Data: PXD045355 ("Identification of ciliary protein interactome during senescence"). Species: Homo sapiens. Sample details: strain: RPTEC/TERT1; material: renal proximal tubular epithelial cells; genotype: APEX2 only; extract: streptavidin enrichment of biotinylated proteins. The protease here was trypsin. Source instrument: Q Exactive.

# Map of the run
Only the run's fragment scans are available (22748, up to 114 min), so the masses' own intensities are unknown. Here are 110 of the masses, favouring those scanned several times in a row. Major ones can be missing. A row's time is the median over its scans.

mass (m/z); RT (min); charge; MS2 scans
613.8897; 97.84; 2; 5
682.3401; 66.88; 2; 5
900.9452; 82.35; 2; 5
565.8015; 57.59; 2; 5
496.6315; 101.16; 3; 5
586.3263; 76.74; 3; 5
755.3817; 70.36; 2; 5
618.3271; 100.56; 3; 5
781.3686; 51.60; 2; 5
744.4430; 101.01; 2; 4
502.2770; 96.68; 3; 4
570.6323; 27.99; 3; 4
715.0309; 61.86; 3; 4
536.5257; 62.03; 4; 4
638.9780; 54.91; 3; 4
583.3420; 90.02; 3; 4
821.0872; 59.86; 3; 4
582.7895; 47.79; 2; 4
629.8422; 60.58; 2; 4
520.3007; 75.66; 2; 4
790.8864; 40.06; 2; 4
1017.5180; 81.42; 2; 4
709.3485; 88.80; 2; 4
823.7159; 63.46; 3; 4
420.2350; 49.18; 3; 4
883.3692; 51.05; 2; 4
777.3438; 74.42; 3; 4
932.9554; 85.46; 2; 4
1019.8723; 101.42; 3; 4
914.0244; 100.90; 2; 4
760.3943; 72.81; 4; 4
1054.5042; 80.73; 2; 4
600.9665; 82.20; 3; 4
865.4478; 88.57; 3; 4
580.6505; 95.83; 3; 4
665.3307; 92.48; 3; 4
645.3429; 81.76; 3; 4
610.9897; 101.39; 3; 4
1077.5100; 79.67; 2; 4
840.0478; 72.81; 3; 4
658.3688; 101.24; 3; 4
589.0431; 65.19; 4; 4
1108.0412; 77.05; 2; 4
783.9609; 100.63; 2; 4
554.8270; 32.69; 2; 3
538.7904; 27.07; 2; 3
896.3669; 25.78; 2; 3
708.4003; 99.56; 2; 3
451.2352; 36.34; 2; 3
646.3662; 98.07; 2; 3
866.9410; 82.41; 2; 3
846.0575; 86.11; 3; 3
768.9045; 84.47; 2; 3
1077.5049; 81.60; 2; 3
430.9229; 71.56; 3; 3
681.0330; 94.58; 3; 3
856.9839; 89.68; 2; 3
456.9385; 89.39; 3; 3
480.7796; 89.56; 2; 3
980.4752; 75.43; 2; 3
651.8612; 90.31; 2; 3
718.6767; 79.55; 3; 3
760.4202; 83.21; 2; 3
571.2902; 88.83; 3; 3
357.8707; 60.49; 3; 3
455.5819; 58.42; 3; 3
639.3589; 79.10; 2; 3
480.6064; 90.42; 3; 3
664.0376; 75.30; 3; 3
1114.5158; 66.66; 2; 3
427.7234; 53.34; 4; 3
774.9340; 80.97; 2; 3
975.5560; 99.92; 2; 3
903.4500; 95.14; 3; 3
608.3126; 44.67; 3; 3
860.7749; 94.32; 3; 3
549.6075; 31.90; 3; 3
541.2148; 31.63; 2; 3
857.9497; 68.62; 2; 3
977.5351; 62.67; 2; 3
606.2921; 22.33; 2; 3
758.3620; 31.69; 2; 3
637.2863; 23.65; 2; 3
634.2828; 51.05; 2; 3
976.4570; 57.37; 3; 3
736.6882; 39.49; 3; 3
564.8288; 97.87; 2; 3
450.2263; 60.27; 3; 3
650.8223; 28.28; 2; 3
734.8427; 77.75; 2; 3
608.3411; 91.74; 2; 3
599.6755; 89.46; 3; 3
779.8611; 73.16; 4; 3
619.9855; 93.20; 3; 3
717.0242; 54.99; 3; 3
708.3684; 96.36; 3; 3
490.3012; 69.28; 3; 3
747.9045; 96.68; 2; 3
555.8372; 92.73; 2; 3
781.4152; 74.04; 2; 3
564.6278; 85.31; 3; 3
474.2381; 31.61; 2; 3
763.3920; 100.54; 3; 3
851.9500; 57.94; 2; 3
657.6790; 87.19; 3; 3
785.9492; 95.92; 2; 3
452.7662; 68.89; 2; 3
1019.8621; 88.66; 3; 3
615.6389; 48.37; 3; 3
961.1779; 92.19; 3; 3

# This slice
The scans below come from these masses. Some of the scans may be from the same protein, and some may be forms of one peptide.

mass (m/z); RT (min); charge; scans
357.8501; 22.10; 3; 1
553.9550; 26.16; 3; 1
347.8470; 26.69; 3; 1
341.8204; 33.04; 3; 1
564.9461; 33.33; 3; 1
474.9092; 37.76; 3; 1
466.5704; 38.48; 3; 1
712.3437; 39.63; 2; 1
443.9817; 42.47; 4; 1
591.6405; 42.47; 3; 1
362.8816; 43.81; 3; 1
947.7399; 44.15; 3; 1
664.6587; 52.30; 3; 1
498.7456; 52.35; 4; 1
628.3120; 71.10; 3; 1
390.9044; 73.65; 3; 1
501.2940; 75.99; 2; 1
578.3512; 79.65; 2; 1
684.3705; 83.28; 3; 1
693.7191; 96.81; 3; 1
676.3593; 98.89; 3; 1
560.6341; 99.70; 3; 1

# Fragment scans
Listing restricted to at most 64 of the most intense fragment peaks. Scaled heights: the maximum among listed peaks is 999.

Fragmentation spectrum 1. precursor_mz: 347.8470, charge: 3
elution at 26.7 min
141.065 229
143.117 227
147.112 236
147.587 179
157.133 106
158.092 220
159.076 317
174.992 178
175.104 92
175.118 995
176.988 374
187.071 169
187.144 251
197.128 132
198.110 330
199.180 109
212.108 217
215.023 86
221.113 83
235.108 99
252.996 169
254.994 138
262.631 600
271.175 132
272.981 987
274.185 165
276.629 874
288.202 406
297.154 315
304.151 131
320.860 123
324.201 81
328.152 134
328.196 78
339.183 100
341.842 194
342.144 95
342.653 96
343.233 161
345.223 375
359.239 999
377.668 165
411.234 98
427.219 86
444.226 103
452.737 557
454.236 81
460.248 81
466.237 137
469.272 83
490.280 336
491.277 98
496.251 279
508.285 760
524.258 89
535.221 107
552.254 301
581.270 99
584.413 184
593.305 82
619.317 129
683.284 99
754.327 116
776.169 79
Annotated peaks: y1 +R (175.118) | y2 +L (288.202) | y3 +A (359.239) | y4 +M (490.280) | y5 +E (619.317) | y7++ +RE (452.737) | b2++ +HR (147.587) | b3++ +E (212.108) | b4 +E (552.254) | b4++ (276.629) | b5 +M (683.284) | b6 +A (754.327) | b6++ (377.668) | y1-NH3 (158.092) | y2-NH3 (271.175) | y7-NH3++ (444.226) | b4-NH3 (535.221) | a4 (524.258) | precursor-H2O+++ (341.842)
Peptide: HREEMALR, 0.99

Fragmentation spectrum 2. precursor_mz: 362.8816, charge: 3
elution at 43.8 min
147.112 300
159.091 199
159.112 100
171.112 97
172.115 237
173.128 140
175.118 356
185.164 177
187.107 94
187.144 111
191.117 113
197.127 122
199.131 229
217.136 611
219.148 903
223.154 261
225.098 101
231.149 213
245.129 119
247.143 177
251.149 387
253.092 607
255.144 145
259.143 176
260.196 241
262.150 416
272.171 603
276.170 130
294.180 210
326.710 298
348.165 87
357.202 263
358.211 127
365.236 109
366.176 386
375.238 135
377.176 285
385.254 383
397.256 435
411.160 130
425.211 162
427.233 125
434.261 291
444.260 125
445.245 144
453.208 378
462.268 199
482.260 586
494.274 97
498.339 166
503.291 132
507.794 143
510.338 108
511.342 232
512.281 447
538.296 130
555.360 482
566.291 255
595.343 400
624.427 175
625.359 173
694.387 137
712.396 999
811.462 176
Annotated peaks: y1 +K (147.112) | y2 +I (260.196) | y3 +H (397.256) | y3++ (199.131) | y4 +D (512.281) | y5 +L (625.359) | y6 +S (712.396) | y7 +V (811.462) | b2 +KF (276.170) | b3 +V (375.238) | b4 +S (462.268) | y4-H2O (494.274) | y6-H2O (694.387) | b2-NH3 (259.143) | b3-NH3 (358.211) | b4-H2O (444.260) | b4-NH3 (445.245) | precursor-NH3+++ (357.202) | internal LDH (366.176) | internal SLDH (453.208)
Peptide: KFVSLDHIK, 0.99

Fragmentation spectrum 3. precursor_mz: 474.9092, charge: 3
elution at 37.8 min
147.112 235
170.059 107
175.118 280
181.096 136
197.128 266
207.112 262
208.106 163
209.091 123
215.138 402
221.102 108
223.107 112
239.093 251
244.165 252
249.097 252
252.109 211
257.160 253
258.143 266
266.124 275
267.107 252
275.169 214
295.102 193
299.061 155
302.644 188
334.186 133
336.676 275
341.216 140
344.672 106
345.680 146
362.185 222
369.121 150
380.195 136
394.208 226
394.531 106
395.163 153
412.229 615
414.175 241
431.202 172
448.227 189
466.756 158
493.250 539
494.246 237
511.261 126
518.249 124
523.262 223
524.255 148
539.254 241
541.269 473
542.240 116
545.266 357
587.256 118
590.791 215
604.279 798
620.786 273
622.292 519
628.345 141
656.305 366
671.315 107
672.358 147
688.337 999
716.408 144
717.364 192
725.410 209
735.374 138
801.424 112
Annotated peaks: y1 +K (147.112) | y2 +Q (275.169) | y3 +H (412.229) | y4 +E (541.269) | y5 +F (688.337) | y5++ (344.672) | y6 +L (801.424) | y9++ +HNQ (590.791) | b3 +ELH (380.195) | b5 +NQ (622.292) | b6 +L (735.374) | y2-H2O (257.160) | y2-NH3 (258.143) | y4-H2O (523.262) | y5-NH3 (671.315) | b5-H2O (604.279) | b5-H2O++ (302.644) | b6-H2O (717.364) | a2 (215.138) | internal EH-H2O (249.097) | internal HN (252.109) | internal HQ (266.124) | internal EH (267.107) | internal EHQ (395.163) | internal FEH (414.175) | internal LHNQ (493.250)
Peptide: ELHNQLFEHQK, 0.99

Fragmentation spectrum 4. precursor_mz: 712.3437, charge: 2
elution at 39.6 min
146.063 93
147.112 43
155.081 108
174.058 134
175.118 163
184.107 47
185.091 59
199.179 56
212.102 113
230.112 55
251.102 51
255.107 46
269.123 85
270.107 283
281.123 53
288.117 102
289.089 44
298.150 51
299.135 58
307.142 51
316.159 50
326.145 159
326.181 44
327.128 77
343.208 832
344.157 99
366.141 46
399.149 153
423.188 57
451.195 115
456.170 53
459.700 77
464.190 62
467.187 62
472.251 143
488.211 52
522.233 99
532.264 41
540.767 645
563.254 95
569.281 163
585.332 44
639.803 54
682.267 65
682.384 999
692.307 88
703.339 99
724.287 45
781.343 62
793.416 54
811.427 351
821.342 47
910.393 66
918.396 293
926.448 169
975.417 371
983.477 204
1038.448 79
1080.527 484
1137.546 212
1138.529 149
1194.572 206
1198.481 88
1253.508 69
Annotated peaks: y1 +R (175.118) | y3 +PA (343.208) | y4 +E (472.251) | y5 +L (585.332) | y6 +P (682.384) | y7 +E (811.427) | y8 +D (926.448) | y9 +G (983.477) | y10 +P (1080.527) | y10++ (540.767) | y11 +G (1137.546) | y11++ (569.281) | y12 +G (1194.572) | b3 +GAT (230.112) | b5 +GG (344.157) | y3-NH3 (326.181) | y7-H2O (793.416) | y13-NH3++ (639.803) | b3-H2O (212.102) | b4-H2O (269.123) | b5-H2O (326.145) | b9-H2O (724.287) | b10-H2O (821.342) | a5 (316.159) | precursor-H2O++ (703.339) | internal GP (155.081) | internal PGD (270.107) | internal GPGD (327.128) | internal PGDE (399.149)
Peptide: GATGGPGDEPLEPAR, 0.99

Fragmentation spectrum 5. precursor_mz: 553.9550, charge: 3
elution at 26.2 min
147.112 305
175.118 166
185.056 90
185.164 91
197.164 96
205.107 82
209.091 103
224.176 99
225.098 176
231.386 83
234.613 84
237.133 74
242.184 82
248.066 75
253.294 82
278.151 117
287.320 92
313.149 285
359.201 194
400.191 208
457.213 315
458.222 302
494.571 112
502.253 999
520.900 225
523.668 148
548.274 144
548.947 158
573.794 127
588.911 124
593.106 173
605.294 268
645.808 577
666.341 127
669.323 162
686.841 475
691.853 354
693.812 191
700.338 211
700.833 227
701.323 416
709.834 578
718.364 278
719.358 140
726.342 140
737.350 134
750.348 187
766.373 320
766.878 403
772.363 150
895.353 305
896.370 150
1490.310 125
Annotated peaks: y1 +K (147.112) | y2 +M (278.151) | y7 (750.348) | y9++ +PR (502.253) | y12++ +GTE (645.808) | y13++ +Q (709.834) | y14++ +L (766.373) | b2 +KL (242.184) | b13++ (691.853) | y13-H2O++ (700.833) | y13-NH3++ (701.323) | b2-H2O (224.176) | precursor-NH3+++ (548.274) | y14++ iso1 (766.878)
Peptide: KLQGTEPRPSSSNMK, 0.99

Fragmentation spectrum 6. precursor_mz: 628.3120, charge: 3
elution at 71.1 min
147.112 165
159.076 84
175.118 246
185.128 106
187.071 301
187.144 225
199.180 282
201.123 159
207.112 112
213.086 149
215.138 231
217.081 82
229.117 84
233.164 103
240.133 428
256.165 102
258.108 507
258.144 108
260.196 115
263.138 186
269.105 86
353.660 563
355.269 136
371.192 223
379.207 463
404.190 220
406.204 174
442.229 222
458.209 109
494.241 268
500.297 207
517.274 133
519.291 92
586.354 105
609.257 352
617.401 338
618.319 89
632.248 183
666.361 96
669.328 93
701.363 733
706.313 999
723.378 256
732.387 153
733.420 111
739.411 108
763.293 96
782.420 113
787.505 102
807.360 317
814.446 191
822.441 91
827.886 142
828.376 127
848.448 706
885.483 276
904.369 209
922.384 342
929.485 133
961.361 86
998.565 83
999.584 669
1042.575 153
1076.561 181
Annotated peaks: y1 +R (175.118) | y3 +FG (379.207) | y5 +DD (609.257) | y6 +P (706.313) | y6++ (353.660) | y7 +T (807.360) | y8 +D (922.384) | b3 +KLL (355.269) | b6 +SSG (586.354) | b7 +F (733.420) | b8 +D (848.448) | b10 +ID (1076.561) | y8-H2O (904.369) | b5-H2O++ (256.165)
Peptide: KLLSSGFDIDTPDDFGR, 0.99

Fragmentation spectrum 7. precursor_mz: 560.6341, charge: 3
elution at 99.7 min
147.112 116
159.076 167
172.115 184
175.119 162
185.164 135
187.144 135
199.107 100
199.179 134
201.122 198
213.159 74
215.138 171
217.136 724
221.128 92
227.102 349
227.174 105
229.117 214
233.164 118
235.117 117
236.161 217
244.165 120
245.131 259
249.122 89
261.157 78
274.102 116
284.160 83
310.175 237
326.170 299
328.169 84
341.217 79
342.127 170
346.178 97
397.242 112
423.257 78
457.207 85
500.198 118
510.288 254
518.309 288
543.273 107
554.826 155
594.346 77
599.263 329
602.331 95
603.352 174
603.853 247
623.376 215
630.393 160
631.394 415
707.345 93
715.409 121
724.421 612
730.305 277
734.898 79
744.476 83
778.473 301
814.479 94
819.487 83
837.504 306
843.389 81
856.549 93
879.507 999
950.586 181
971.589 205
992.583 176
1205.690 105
Annotated peaks: y1 +K (147.112) | y2 +Y (310.175) | y3 +L (423.257) | y4 +S (510.288) | y5 +L (623.376) | y6 +T (724.421) | y7 +L (837.504) | y8 +L (950.586) | b2 +SA (159.076) | b3 +D (274.102) | b5 +PE (500.198) | b6 +V (599.263) | b7 +M (730.305) | b8 +L (843.389) | y7-H2O (819.487) | internal PEV (326.170) | internal DPE (342.127) | internal PEVM (457.207)
Peptide: SADPEVMLLTLSLYK, 0.99

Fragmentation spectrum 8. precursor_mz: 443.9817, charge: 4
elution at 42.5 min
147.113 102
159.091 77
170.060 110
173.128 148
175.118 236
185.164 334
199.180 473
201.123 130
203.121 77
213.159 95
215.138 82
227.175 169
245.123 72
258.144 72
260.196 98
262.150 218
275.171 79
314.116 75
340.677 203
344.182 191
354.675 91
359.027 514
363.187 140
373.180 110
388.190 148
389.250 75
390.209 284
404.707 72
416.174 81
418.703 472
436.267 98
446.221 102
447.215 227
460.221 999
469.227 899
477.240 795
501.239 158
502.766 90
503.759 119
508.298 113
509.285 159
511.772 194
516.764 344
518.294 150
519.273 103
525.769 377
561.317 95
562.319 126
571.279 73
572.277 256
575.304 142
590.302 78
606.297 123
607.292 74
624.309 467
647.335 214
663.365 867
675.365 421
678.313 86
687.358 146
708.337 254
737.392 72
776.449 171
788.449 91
Annotated peaks: y1 +R (175.118) | y2 +S (262.150) | y3 +Q (390.209) | y4 +S (477.240) | y5 +F (624.309) | b5 (571.279) | b6 +H (708.337) | b6++ (354.675) | b7++ +Q (418.703) | b8++ +T (469.227) | b9++ +L (525.769) | b10++ +V (575.304) | y2-NH3 (245.123) | y3-NH3 (373.180) | y5-H2O (606.297) | b9-H2O++ (516.764) | internal LV-CO (185.164) | internal LV (213.159) | internal TL (215.138)
Peptide: LRDEGHQTLVFSQSR, 0.99

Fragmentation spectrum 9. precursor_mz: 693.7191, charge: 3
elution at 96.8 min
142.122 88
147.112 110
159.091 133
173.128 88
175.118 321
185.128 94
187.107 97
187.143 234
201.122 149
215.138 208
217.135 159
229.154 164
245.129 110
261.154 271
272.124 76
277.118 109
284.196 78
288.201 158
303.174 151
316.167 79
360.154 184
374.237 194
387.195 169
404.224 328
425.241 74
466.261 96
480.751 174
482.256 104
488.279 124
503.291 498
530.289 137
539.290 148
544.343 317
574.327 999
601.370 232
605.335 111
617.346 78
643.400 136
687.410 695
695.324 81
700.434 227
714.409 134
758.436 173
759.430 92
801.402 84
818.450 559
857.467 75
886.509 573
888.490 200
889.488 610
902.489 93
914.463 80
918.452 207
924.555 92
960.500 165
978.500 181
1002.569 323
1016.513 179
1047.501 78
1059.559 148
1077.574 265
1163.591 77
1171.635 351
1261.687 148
Annotated peaks: y1 +R (175.118) | y2 +Q (303.174) | y3 +T (404.224) | y4 +V (503.291) | y5 +A (574.327) | y6 +I (687.410) | y7 +M (818.450) | y8 +A (889.488) | y9 +L (1002.569) | b2 +LT (215.138) | b8 (978.500) | b9 +V (1077.574) | b9++ (539.290) | b11 +LA (1261.687) | y3-NH3 (387.195) | b8-H2O (960.500) | b8-H2O++ (480.751) | b9-H2O (1059.559) | b9-H2O++ (530.289) | a2 (187.143) | internal TV-CO (173.128) | internal LA (185.128) | internal TV (201.122) | internal MI-CO (217.135) | internal MI (245.129) | internal VLA (284.196) | internal LAM (316.167)
Peptide: LTKEELYTVLAMIAVTQR, 0.99
Likely co-fragmented peptide: LPSSVFASEFEEDVGLLNK, 3+, precursor 694.35. Ions: y1 (147.112) | y2 (261.154) | y3 (374.237) | y5 (544.343) | y7 (758.436) | b9 (918.452) | y9 (1016.513) | y10 (1163.591)

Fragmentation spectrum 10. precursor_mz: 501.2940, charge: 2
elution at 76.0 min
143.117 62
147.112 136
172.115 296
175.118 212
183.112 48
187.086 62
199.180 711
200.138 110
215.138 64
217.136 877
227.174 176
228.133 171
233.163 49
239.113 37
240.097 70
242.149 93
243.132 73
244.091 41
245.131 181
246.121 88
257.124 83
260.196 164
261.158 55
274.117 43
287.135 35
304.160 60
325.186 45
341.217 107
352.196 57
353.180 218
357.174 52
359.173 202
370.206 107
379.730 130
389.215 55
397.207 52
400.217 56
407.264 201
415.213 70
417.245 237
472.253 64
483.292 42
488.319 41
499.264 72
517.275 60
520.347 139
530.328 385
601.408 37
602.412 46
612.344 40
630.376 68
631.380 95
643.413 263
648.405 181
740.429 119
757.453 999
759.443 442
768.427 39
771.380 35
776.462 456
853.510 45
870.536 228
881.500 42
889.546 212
Annotated peaks: y1 +R (175.118) | y2 +E (304.160) | y3 +L (417.245) | y4 +L (530.328) | y5 +L (643.413) | y6 +N (757.453) | y7 +L (870.536) | b2 +ML (245.131) | b3 +N (359.173) | b4 +L (472.253) | y2-NH3 (287.135) | y3-NH3 (400.217) | y6-NH3 (740.429) | y7-NH3 (853.510) | a2 (217.136) | internal LN-CO (200.138) | internal LE-CO (215.138) | internal LN (228.133) | internal LE (243.132) | internal LNL (341.217)
Peptide: MLNLLLER, 0.99
Likely co-fragmented peptide: LLQQLFLK, 2+, precursor 501.82. Ions: y1 (147.112) | b2 (227.174) | y2 (260.196) | y3 (407.264) | b4 (483.292) | y4 (520.347) | y5 (648.405) | y6 (776.462) | y7 (889.546)

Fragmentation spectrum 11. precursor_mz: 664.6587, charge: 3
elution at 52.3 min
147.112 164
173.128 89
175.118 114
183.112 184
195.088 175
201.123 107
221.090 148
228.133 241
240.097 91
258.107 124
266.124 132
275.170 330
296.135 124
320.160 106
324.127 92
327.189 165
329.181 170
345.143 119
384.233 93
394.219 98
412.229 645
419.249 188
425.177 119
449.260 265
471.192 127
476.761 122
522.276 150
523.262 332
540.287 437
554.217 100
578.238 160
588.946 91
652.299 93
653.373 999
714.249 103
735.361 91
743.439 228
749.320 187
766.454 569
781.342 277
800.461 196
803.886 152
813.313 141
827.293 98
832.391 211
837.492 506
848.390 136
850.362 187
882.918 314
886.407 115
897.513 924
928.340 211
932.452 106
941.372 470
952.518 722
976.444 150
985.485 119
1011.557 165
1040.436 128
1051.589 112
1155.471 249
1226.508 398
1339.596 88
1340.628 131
Annotated peaks: y1 +K (147.112) | y3 +GA (275.170) | y4 +H (412.229) | y5 +Q (540.287) | y6 +L (653.373) | y6++ (327.189) | y7 +L (766.454) | y8 +A (837.492) | y8++ (419.249) | y9 +D (952.518) | y9++ (476.761) | y10 +V (1051.589) | y13++ +EEC[Carbamidomethyl] (735.361) | y14++ +H (803.886) | y15++ +G (832.391) | y16++ +T (882.918) | y16+++ (588.946) | y17++ +V (932.452) | b3 +GAV (228.133) | b4 +T (329.181) | b6 +GH (523.262) | b7 +E (652.299) | b8 +E (781.342) | b9 +C[Carbamidomethyl] (941.372) | b9++ (471.192) | b10 +V (1040.436) | b11 +D (1155.471) | b11++ (578.238) | b12 +A (1226.508) | b13 +L (1339.596) | y2-NH3 (201.123) | y4-H2O (394.219) | internal GH (195.088) | internal QH (266.124) | internal TGH (296.135) | internal GHE (324.127) | internal TGHE (425.177)
Peptide: GAVTGHEEC[Carbamidomethyl]VDALLQHGAK, 0.99

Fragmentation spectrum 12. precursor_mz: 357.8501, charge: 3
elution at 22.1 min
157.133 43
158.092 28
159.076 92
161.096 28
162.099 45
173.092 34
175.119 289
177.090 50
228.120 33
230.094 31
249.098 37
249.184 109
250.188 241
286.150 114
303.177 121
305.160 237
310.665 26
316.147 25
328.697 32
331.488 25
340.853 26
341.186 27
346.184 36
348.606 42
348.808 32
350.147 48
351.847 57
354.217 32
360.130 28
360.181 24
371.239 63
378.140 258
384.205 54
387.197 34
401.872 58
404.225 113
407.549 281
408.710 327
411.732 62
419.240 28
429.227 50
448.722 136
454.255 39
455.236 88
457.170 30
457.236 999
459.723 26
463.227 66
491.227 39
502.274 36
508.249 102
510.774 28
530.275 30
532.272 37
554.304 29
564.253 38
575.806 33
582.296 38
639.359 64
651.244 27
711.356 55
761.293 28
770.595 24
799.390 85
Annotated peaks: y1 +R (175.119) | y3 +PV (371.239) | y5++ +ER (328.697) | y6++ +C[Carbamidomethyl] (408.710) | y7++ +P (457.236) | y7+++ (305.160) | b2 +GT (159.076) | y1-NH3 (158.092) | y3-NH3 (354.217) | y5-NH3 (639.359) | y6-NH3 (799.390) | y7-NH3++ (448.722) | precursor-H2O+++ (351.847) | internal ER (286.150)
Peptide: GTPC[Carbamidomethyl]ERPVR, 0.99

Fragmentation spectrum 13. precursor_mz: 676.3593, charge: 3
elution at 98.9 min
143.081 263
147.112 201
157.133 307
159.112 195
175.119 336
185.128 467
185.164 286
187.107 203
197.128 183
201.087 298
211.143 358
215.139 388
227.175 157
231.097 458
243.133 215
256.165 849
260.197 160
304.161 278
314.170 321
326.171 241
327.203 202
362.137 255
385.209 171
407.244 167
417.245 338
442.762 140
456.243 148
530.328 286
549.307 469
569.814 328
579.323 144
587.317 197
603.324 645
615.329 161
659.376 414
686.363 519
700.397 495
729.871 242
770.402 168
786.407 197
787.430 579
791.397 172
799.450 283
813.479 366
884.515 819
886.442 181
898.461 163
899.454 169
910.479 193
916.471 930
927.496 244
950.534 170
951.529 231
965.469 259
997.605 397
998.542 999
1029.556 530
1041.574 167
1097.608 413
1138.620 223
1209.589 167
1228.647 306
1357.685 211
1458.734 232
Annotated peaks: y1 +K (147.112) | y2 +I (260.197) | y5 +GTM (549.307) | y6 +H (686.363) | y7 +L (799.450) | y8 +Q (927.496) | y9 +A (998.542) | y10 +V (1097.608) | y12 +EM (1357.685) | y13 +T (1458.734) | y13++ (729.871) | y14++ +I (786.407) | y16++ +AE (886.442) | b2 +AA (143.081) | b3 +L (256.165) | b4 +A (327.203) | b5 +E (456.243) | y8-NH3 (910.479) | internal LAE (314.170) | internal TEM (362.137) | internal ALAE (385.209)
Peptide: AALAEITEMVAQLHGTMIK, 0.99
Likely co-fragmented peptide: KTSQAALLALLEQELIER, 3+, precursor 676.06. Ions: y1 (175.119) | y2 (304.161) | y3 (417.245) | y4 (530.328) | b6 (587.317) | b7 (700.397) | y6 (787.430) | b8 (813.479) | b9 (884.515) | y7 (916.471) | b10 (997.605) | y8 (1029.556)

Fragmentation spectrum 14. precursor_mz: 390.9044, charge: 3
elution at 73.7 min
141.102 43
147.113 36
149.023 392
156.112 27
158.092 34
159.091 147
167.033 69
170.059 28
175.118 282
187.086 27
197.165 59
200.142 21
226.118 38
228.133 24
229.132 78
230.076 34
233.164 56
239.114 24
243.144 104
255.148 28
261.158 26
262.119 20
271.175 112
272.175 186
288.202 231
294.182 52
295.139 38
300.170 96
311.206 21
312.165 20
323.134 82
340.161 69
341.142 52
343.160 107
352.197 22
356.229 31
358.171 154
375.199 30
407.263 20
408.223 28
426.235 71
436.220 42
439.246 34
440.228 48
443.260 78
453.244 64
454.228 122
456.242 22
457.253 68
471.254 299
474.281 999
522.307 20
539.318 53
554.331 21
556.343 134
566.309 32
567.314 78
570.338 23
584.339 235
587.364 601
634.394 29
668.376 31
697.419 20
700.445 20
Annotated peaks: y1 +R (175.118) | y2 +I (288.202) | y3 +W (474.281) | y4 +I (587.364) | y5 +I (700.445) | b2 +KN (243.144) | b3 +D (358.171) | b4 +L (471.254) | b5 +I (584.339) | b6 +I (697.419) | y1-NH3 (158.092) | y2-NH3 (271.175) | y3-NH3 (457.253) | y3-NH3++ (229.132) | y4-NH3 (570.338) | b2-NH3 (226.118) | b3-H2O (340.161) | b3-NH3 (341.142) | b4-H2O (453.244) | b4-NH3 (454.228) | b5-NH3 (567.314) | a4 (443.260) | a5 (556.343) | internal ND (230.076) | internal IW-CO (272.175) | internal IW (300.170) | internal NDL (343.160) | internal NDLI (456.242) | immonium W (159.091)
Peptide: KNDLIIWIR, 0.99

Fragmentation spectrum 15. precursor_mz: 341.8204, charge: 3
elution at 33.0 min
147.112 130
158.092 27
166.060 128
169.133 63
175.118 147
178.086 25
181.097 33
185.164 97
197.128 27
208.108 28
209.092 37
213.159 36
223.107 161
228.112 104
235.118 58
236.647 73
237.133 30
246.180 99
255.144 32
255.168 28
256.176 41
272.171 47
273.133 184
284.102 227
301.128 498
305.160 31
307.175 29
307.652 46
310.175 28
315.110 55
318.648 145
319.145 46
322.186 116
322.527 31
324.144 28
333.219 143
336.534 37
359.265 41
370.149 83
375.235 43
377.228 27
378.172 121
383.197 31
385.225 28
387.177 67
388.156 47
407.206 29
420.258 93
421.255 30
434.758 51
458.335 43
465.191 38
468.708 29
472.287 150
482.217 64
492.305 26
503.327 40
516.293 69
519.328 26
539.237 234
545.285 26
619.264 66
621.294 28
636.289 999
Annotated peaks: y1 +R (175.118) | y2 +F (322.186) | y3 +C[Carbamidomethyl] (482.217) | y4 +G (539.237) | y5 +P (636.289) | y5++ (318.648) | y6++ +H (387.177) | y7++ +Y (468.708) | b3 +SYH (388.156) | y1-NH3 (158.092) | y2-NH3 (305.160) | y3-NH3 (465.191) | y5-NH3 (619.264) | b3-H2O (370.149) | a2 (223.107) | internal HP (235.118) | internal YH-CO (273.133) | internal YH (301.128) | internal PGC[Carbamidomethyl] (315.110)
Peptide: SYHPGC[Carbamidomethyl]FR, 0.99

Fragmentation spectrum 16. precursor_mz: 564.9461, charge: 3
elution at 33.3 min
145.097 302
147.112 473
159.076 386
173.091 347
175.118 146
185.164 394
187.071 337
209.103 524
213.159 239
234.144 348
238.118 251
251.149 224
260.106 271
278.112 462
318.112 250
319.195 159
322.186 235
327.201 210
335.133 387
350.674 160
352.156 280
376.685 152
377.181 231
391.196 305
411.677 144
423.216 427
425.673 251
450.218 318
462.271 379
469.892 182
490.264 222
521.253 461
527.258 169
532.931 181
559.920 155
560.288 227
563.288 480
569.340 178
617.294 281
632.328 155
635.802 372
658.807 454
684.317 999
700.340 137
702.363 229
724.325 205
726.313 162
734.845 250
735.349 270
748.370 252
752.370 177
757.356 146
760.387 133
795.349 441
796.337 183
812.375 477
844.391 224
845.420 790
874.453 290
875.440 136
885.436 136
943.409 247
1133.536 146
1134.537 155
Annotated peaks: y1 +K (147.112) | y5 (563.288) | y6 +H (700.340) | y6++ (350.674) | y7 +G (757.356) | y8 +S (844.391) | y11 +AAF (1133.536) | y12++ +H (635.802) | y13+++ +H (469.892) | b2 +TA (173.091) | b5 +LHH (560.288) | b7 +AA (702.363) | b13++ (658.807) | b14++ +M (724.325) | a2 (145.097) | internal ALH (322.186) | internal AAFS (377.181) | y11 iso1 (1134.537)
Peptide: TALHHAAFSGHGEMVK, 0.99
Likely co-fragmented peptide: DAMQYASESK, 2+, precursor 565.24. Ions: b2 (187.071) | y2 (234.144) | b3 (318.112) | y4 (450.218) | y5 (521.253) | y6 (684.317) | y7 (812.375) | y8 (943.409)

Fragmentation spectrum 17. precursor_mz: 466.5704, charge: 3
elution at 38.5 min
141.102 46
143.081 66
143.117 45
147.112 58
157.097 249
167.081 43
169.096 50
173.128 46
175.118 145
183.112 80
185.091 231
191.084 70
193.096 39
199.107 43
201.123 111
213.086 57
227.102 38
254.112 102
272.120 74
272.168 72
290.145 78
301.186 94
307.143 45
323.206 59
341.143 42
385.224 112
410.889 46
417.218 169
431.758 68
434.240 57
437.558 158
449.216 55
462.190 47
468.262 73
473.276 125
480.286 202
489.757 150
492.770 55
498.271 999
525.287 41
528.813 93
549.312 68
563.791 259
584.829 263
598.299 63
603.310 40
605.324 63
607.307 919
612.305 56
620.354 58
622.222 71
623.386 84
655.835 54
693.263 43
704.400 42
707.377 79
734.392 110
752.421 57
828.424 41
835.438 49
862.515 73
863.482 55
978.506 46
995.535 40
Annotated peaks: y1 +R (175.118) | y2 +P (272.168) | y6++ (385.224) | y8 +PE (995.535) | y8++ (498.271) | y9++ +M (563.791) | y10++ +S (607.307) | y11++ +P (655.835) | y11+++ (437.558) | b2 +SP (185.091) | b3 +S (272.120) | y4-NH3 (525.287) | y8-NH3 (978.506) | y8-NH3++ (489.757) | y10-H2O++ (598.299) | b2-H2O (167.081) | b3-H2O (254.112) | a2 (157.097) | internal PE-CO (199.107) | internal PE (227.102) | internal PEN (341.143)
Peptide: SPSMPENLNRPR, 0.99

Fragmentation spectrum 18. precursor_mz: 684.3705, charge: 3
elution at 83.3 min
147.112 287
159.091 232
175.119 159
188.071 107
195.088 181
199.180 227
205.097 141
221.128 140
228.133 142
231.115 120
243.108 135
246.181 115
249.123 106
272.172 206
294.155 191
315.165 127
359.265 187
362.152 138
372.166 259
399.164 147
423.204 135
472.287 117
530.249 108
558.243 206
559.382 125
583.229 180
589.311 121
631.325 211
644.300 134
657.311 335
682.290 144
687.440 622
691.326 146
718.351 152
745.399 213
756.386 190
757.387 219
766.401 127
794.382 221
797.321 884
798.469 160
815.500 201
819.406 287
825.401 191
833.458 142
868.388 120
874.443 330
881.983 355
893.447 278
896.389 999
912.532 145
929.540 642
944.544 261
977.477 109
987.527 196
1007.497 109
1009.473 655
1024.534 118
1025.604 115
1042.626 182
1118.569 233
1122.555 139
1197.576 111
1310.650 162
Annotated peaks: y1 +K (147.112) | y2 +V (246.181) | y3 +L (359.265) | y5 +SI (559.382) | y7 +GA (687.440) | y8 +Q (815.500) | y9 +N (929.540) | y10 +I (1042.626) | b2 +GH (195.088) | b3 +V (294.155) | b4 +E (423.204) | b5 +C[Carbamidomethyl] (583.229) | b6 +V (682.290) | b7 +D (797.321) | b7++ (399.164) | b8 +V (896.389) | b9 +L (1009.473) | b10 +I (1122.555) | y8-NH3 (798.469) | y10-NH3 (1025.604) | internal IN (228.133) | internal NQ (243.108)
Peptide: GHVEC[Carbamidomethyl]VDVLINQGASILVK, 0.99

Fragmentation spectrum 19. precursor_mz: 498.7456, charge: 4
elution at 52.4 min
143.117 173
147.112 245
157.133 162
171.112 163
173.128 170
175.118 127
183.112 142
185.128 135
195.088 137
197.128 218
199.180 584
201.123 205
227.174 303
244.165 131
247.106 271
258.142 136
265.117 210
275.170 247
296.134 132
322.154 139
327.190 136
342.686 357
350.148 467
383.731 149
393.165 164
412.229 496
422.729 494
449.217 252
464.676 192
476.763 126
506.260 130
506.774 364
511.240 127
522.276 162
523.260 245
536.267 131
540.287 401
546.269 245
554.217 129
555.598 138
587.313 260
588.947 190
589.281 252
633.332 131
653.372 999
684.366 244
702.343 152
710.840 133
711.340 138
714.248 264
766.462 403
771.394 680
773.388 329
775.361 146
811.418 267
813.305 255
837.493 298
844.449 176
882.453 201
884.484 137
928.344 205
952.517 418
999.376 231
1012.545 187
Same neutral mass as scan 11, in a different charge state and at about the same time. Recurring here: that scan's y4, y5, y6, y6++, y8, y9, y9++ and y16+++.
Annotated peaks: y1 +K (147.112) | y3 +GA (275.170) | y4 +H (412.229) | y5 +Q (540.287) | y6 +L (653.372) | y6++ (327.190) | y7++ +L (383.731) | y8 +A (837.493) | y9 +D (952.517) | y9++ (476.763) | y16+++ (588.947) | b6 (523.260) | y2-NH3 (201.123) | y3-NH3 (258.142) | internal TGH (296.134) | y16+++ iso1 (589.281)
Peptide: GAVTGHEEC[Carbamidomethyl]VDALLQHGAK, 0.99

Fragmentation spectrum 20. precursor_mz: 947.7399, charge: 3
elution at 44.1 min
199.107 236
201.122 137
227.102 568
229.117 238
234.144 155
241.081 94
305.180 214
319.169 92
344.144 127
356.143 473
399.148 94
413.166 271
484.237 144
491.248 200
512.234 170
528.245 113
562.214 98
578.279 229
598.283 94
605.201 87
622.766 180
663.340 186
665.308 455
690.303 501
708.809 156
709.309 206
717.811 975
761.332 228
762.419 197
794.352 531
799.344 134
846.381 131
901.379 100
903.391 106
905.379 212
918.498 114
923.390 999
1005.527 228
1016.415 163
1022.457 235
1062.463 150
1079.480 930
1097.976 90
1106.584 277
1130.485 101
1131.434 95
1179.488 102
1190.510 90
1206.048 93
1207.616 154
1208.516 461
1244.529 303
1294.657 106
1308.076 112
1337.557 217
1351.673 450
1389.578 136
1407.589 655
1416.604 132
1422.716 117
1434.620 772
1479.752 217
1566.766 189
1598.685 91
Annotated peaks: y2 +SK (234.144) | y3 +A (305.180) | y5 +GE (491.248) | y6 +S (578.279) | y7 +S (665.308) | y8 +E (794.352) | y9 +E (923.390) | y10 +V (1022.457) | y11 +G (1079.480) | y12 +E (1208.516) | y13 +E (1337.557) | y14 +P (1434.620) | y14++ (717.811) | y15++ +Y (799.344) | y20++ (1062.463) | y21++ +A (1097.976) | b2 +LD (229.117) | b3 +D (344.144) | b8 (846.381) | b9 +G (903.391) | b12 +PED (1244.529) | b12++ (622.766) | b13 +Y (1407.589) | y9-H2O (905.379) | y12-H2O (1190.510) | y14-H2O (1416.604) | y14-H2O++ (708.809) | y14-NH3++ (709.309) | b4-H2O (413.166) | b13-H2O (1389.578) | b17-H2O++ (901.379) | a2 (201.122) | internal PE-CO (199.107) | internal PE (227.102) | internal PEE (356.143) | internal GPED (399.148) | internal PEEGV (512.234)
Peptide: LDDSSEAKGPEDYPEEGVEESSGEASK, 0.99

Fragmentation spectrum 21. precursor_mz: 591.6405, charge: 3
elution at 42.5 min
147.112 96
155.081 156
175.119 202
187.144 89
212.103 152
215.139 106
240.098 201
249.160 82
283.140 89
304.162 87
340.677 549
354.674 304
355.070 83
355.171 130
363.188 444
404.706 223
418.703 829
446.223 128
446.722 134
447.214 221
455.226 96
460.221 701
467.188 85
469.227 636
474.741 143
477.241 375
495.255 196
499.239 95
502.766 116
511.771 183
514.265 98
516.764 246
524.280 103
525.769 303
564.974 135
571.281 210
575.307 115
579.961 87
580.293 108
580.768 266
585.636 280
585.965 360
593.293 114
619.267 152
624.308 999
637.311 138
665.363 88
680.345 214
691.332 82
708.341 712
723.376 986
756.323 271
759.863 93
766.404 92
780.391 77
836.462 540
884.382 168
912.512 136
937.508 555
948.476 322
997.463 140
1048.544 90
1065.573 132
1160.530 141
Same neutral mass as scan 8, in a different charge state and at about the same time. The peaks in common include scan 8's b6++, b7++, b8++, b9++, b10++, y1, y4 and y5.
Annotated peaks: y1 +R (175.119) | y4 +SQS (477.241) | y5 +F (624.308) | y6 +V (723.376) | y7 +L (836.462) | y8 +T (937.508) | y9 +Q (1065.573) | b4 (514.265) | b5 +G (571.281) | b6 +H (708.341) | b6++ (354.674) | b7++ +Q (418.703) | b8++ +T (469.227) | b9++ +L (525.769) | b10++ +V (575.307) | y9-NH3 (1048.544) | y9-H2O++ (524.280) | b9-H2O++ (516.764) | a6 (680.345) | precursor-H2O+++ (585.636) | precursor-NH3+++ (585.965) | internal TL-CO (187.144) | internal TL (215.139)
Peptide: LRDEGHQTLVFSQSR, 0.99

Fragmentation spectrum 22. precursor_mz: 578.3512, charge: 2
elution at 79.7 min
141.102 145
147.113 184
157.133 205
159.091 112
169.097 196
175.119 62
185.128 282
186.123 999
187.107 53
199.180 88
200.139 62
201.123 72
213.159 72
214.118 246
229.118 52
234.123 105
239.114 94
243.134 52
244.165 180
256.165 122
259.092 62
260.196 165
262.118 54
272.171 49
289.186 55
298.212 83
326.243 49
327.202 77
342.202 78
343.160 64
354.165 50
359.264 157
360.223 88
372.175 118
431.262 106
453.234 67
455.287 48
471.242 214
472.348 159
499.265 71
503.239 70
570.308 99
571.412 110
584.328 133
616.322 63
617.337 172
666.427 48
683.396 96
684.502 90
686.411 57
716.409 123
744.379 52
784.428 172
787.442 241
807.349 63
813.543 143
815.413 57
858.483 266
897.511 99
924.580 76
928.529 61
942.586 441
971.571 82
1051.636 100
Annotated peaks: y1 +K (147.113) | y3 +AA (289.186) | y4 +A (360.223) | y5 +A (431.262) | y6 +W (617.337) | y7 +V (716.409) | y8 +A (787.442) | y9 +A (858.483) | y10 +I (971.571) | b2 +LA (185.128) | b3 +I (298.212) | y2-H2O (200.139) | y2-NH3 (201.123) | a2 (157.133) | internal AIA (256.165) | internal AIAA (327.202) | immonium W (159.091)
Peptide: LAIAAVWAAAAK, 0.90
Likely co-fragmented peptide: NVEELVIVLK, 2+, precursor 578.35. Ions: b2 (214.118) | y2 (260.196) | b3 (343.160) | y3 (359.264) | y4 (472.348) | y6 (684.502) | y7 (813.543) | y8 (942.586)

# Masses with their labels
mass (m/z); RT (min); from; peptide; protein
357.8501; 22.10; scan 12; GTPC[Carbamidomethyl]ERPVR; PCYT1A
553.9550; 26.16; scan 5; KLQGTEPRPSSSNMK; KLC4
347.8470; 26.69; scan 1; HREEMALR; SPAG5
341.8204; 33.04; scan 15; SYHPGC[Carbamidomethyl]FR; AJUBA (or a close relative)
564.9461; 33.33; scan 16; TALHHAAFSGHGEMVK; ANKRD28
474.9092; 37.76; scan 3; ELHNQLFEHQK; ERCC6L
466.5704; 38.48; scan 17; SPSMPENLNRPR; CDC25C
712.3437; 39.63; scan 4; GATGGPGDEPLEPAR; AJUBA
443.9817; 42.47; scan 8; LRDEGHQTLVFSQSR; ERCC6L
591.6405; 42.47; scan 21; LRDEGHQTLVFSQSR; ERCC6L
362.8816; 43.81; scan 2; KFVSLDHIK; ERCC6L
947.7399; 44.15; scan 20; LDDSSEAKGPEDYPEEGVEESSGEASK; ERCC6L
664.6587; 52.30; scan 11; GAVTGHEEC[Carbamidomethyl]VDALLQHGAK; ANKRD28
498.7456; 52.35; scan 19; GAVTGHEEC[Carbamidomethyl]VDALLQHGAK; ANKRD28
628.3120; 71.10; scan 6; KLLSSGFDIDTPDDFGR; ANKRD28
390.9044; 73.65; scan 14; KNDLIIWIR; ERCC6L
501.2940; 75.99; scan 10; MLNLLLER; CDC25C
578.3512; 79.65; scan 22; LAIAAVWAAAAK; THADA
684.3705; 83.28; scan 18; GHVEC[Carbamidomethyl]VDVLINQGASILVK; ANKRD28
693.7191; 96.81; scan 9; LTKEELYTVLAMIAVTQR; SYNRG
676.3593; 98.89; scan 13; AALAEITEMVAQLHGTMIK; FARP1
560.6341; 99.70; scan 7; SADPEVMLLTLSLYK; ERCC6L

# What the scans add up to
- Scans 2, 3, 7, 8, 14, 20 and 21: 6 peptides of DNA excision repair protein ERCC-6-like (ERCC6L, Q2NKX8). These scans cover residues 91-101, 364-372, 383-391, 472-486, 1114-1140 and 1231-1245 of its 1250 residues.
- Scans 4 and 15: 2 peptides of LIM domain-containing protein ajuba (AJUBA, Q96IF1). These scans cover residues 51-65 and 421-428 of its 538 residues. 1 of the peptides could also come from a close relative.
- Scans 6, 11, 16, 18 and 19: 4 peptides of Serine/threonine-protein phosphatase 6 regulatory ankyrin repeat subunit A (ANKRD28, O15084). These scans cover residues 142-157, 390-406, 594-612 and 693-711 of its 1053 residues.
- Scans 10 and 17: 2 peptides of M-phase inducer phosphatase 3 (CDC25C, P30307). These scans cover residues 28-35 and 214-225 of its 473 residues.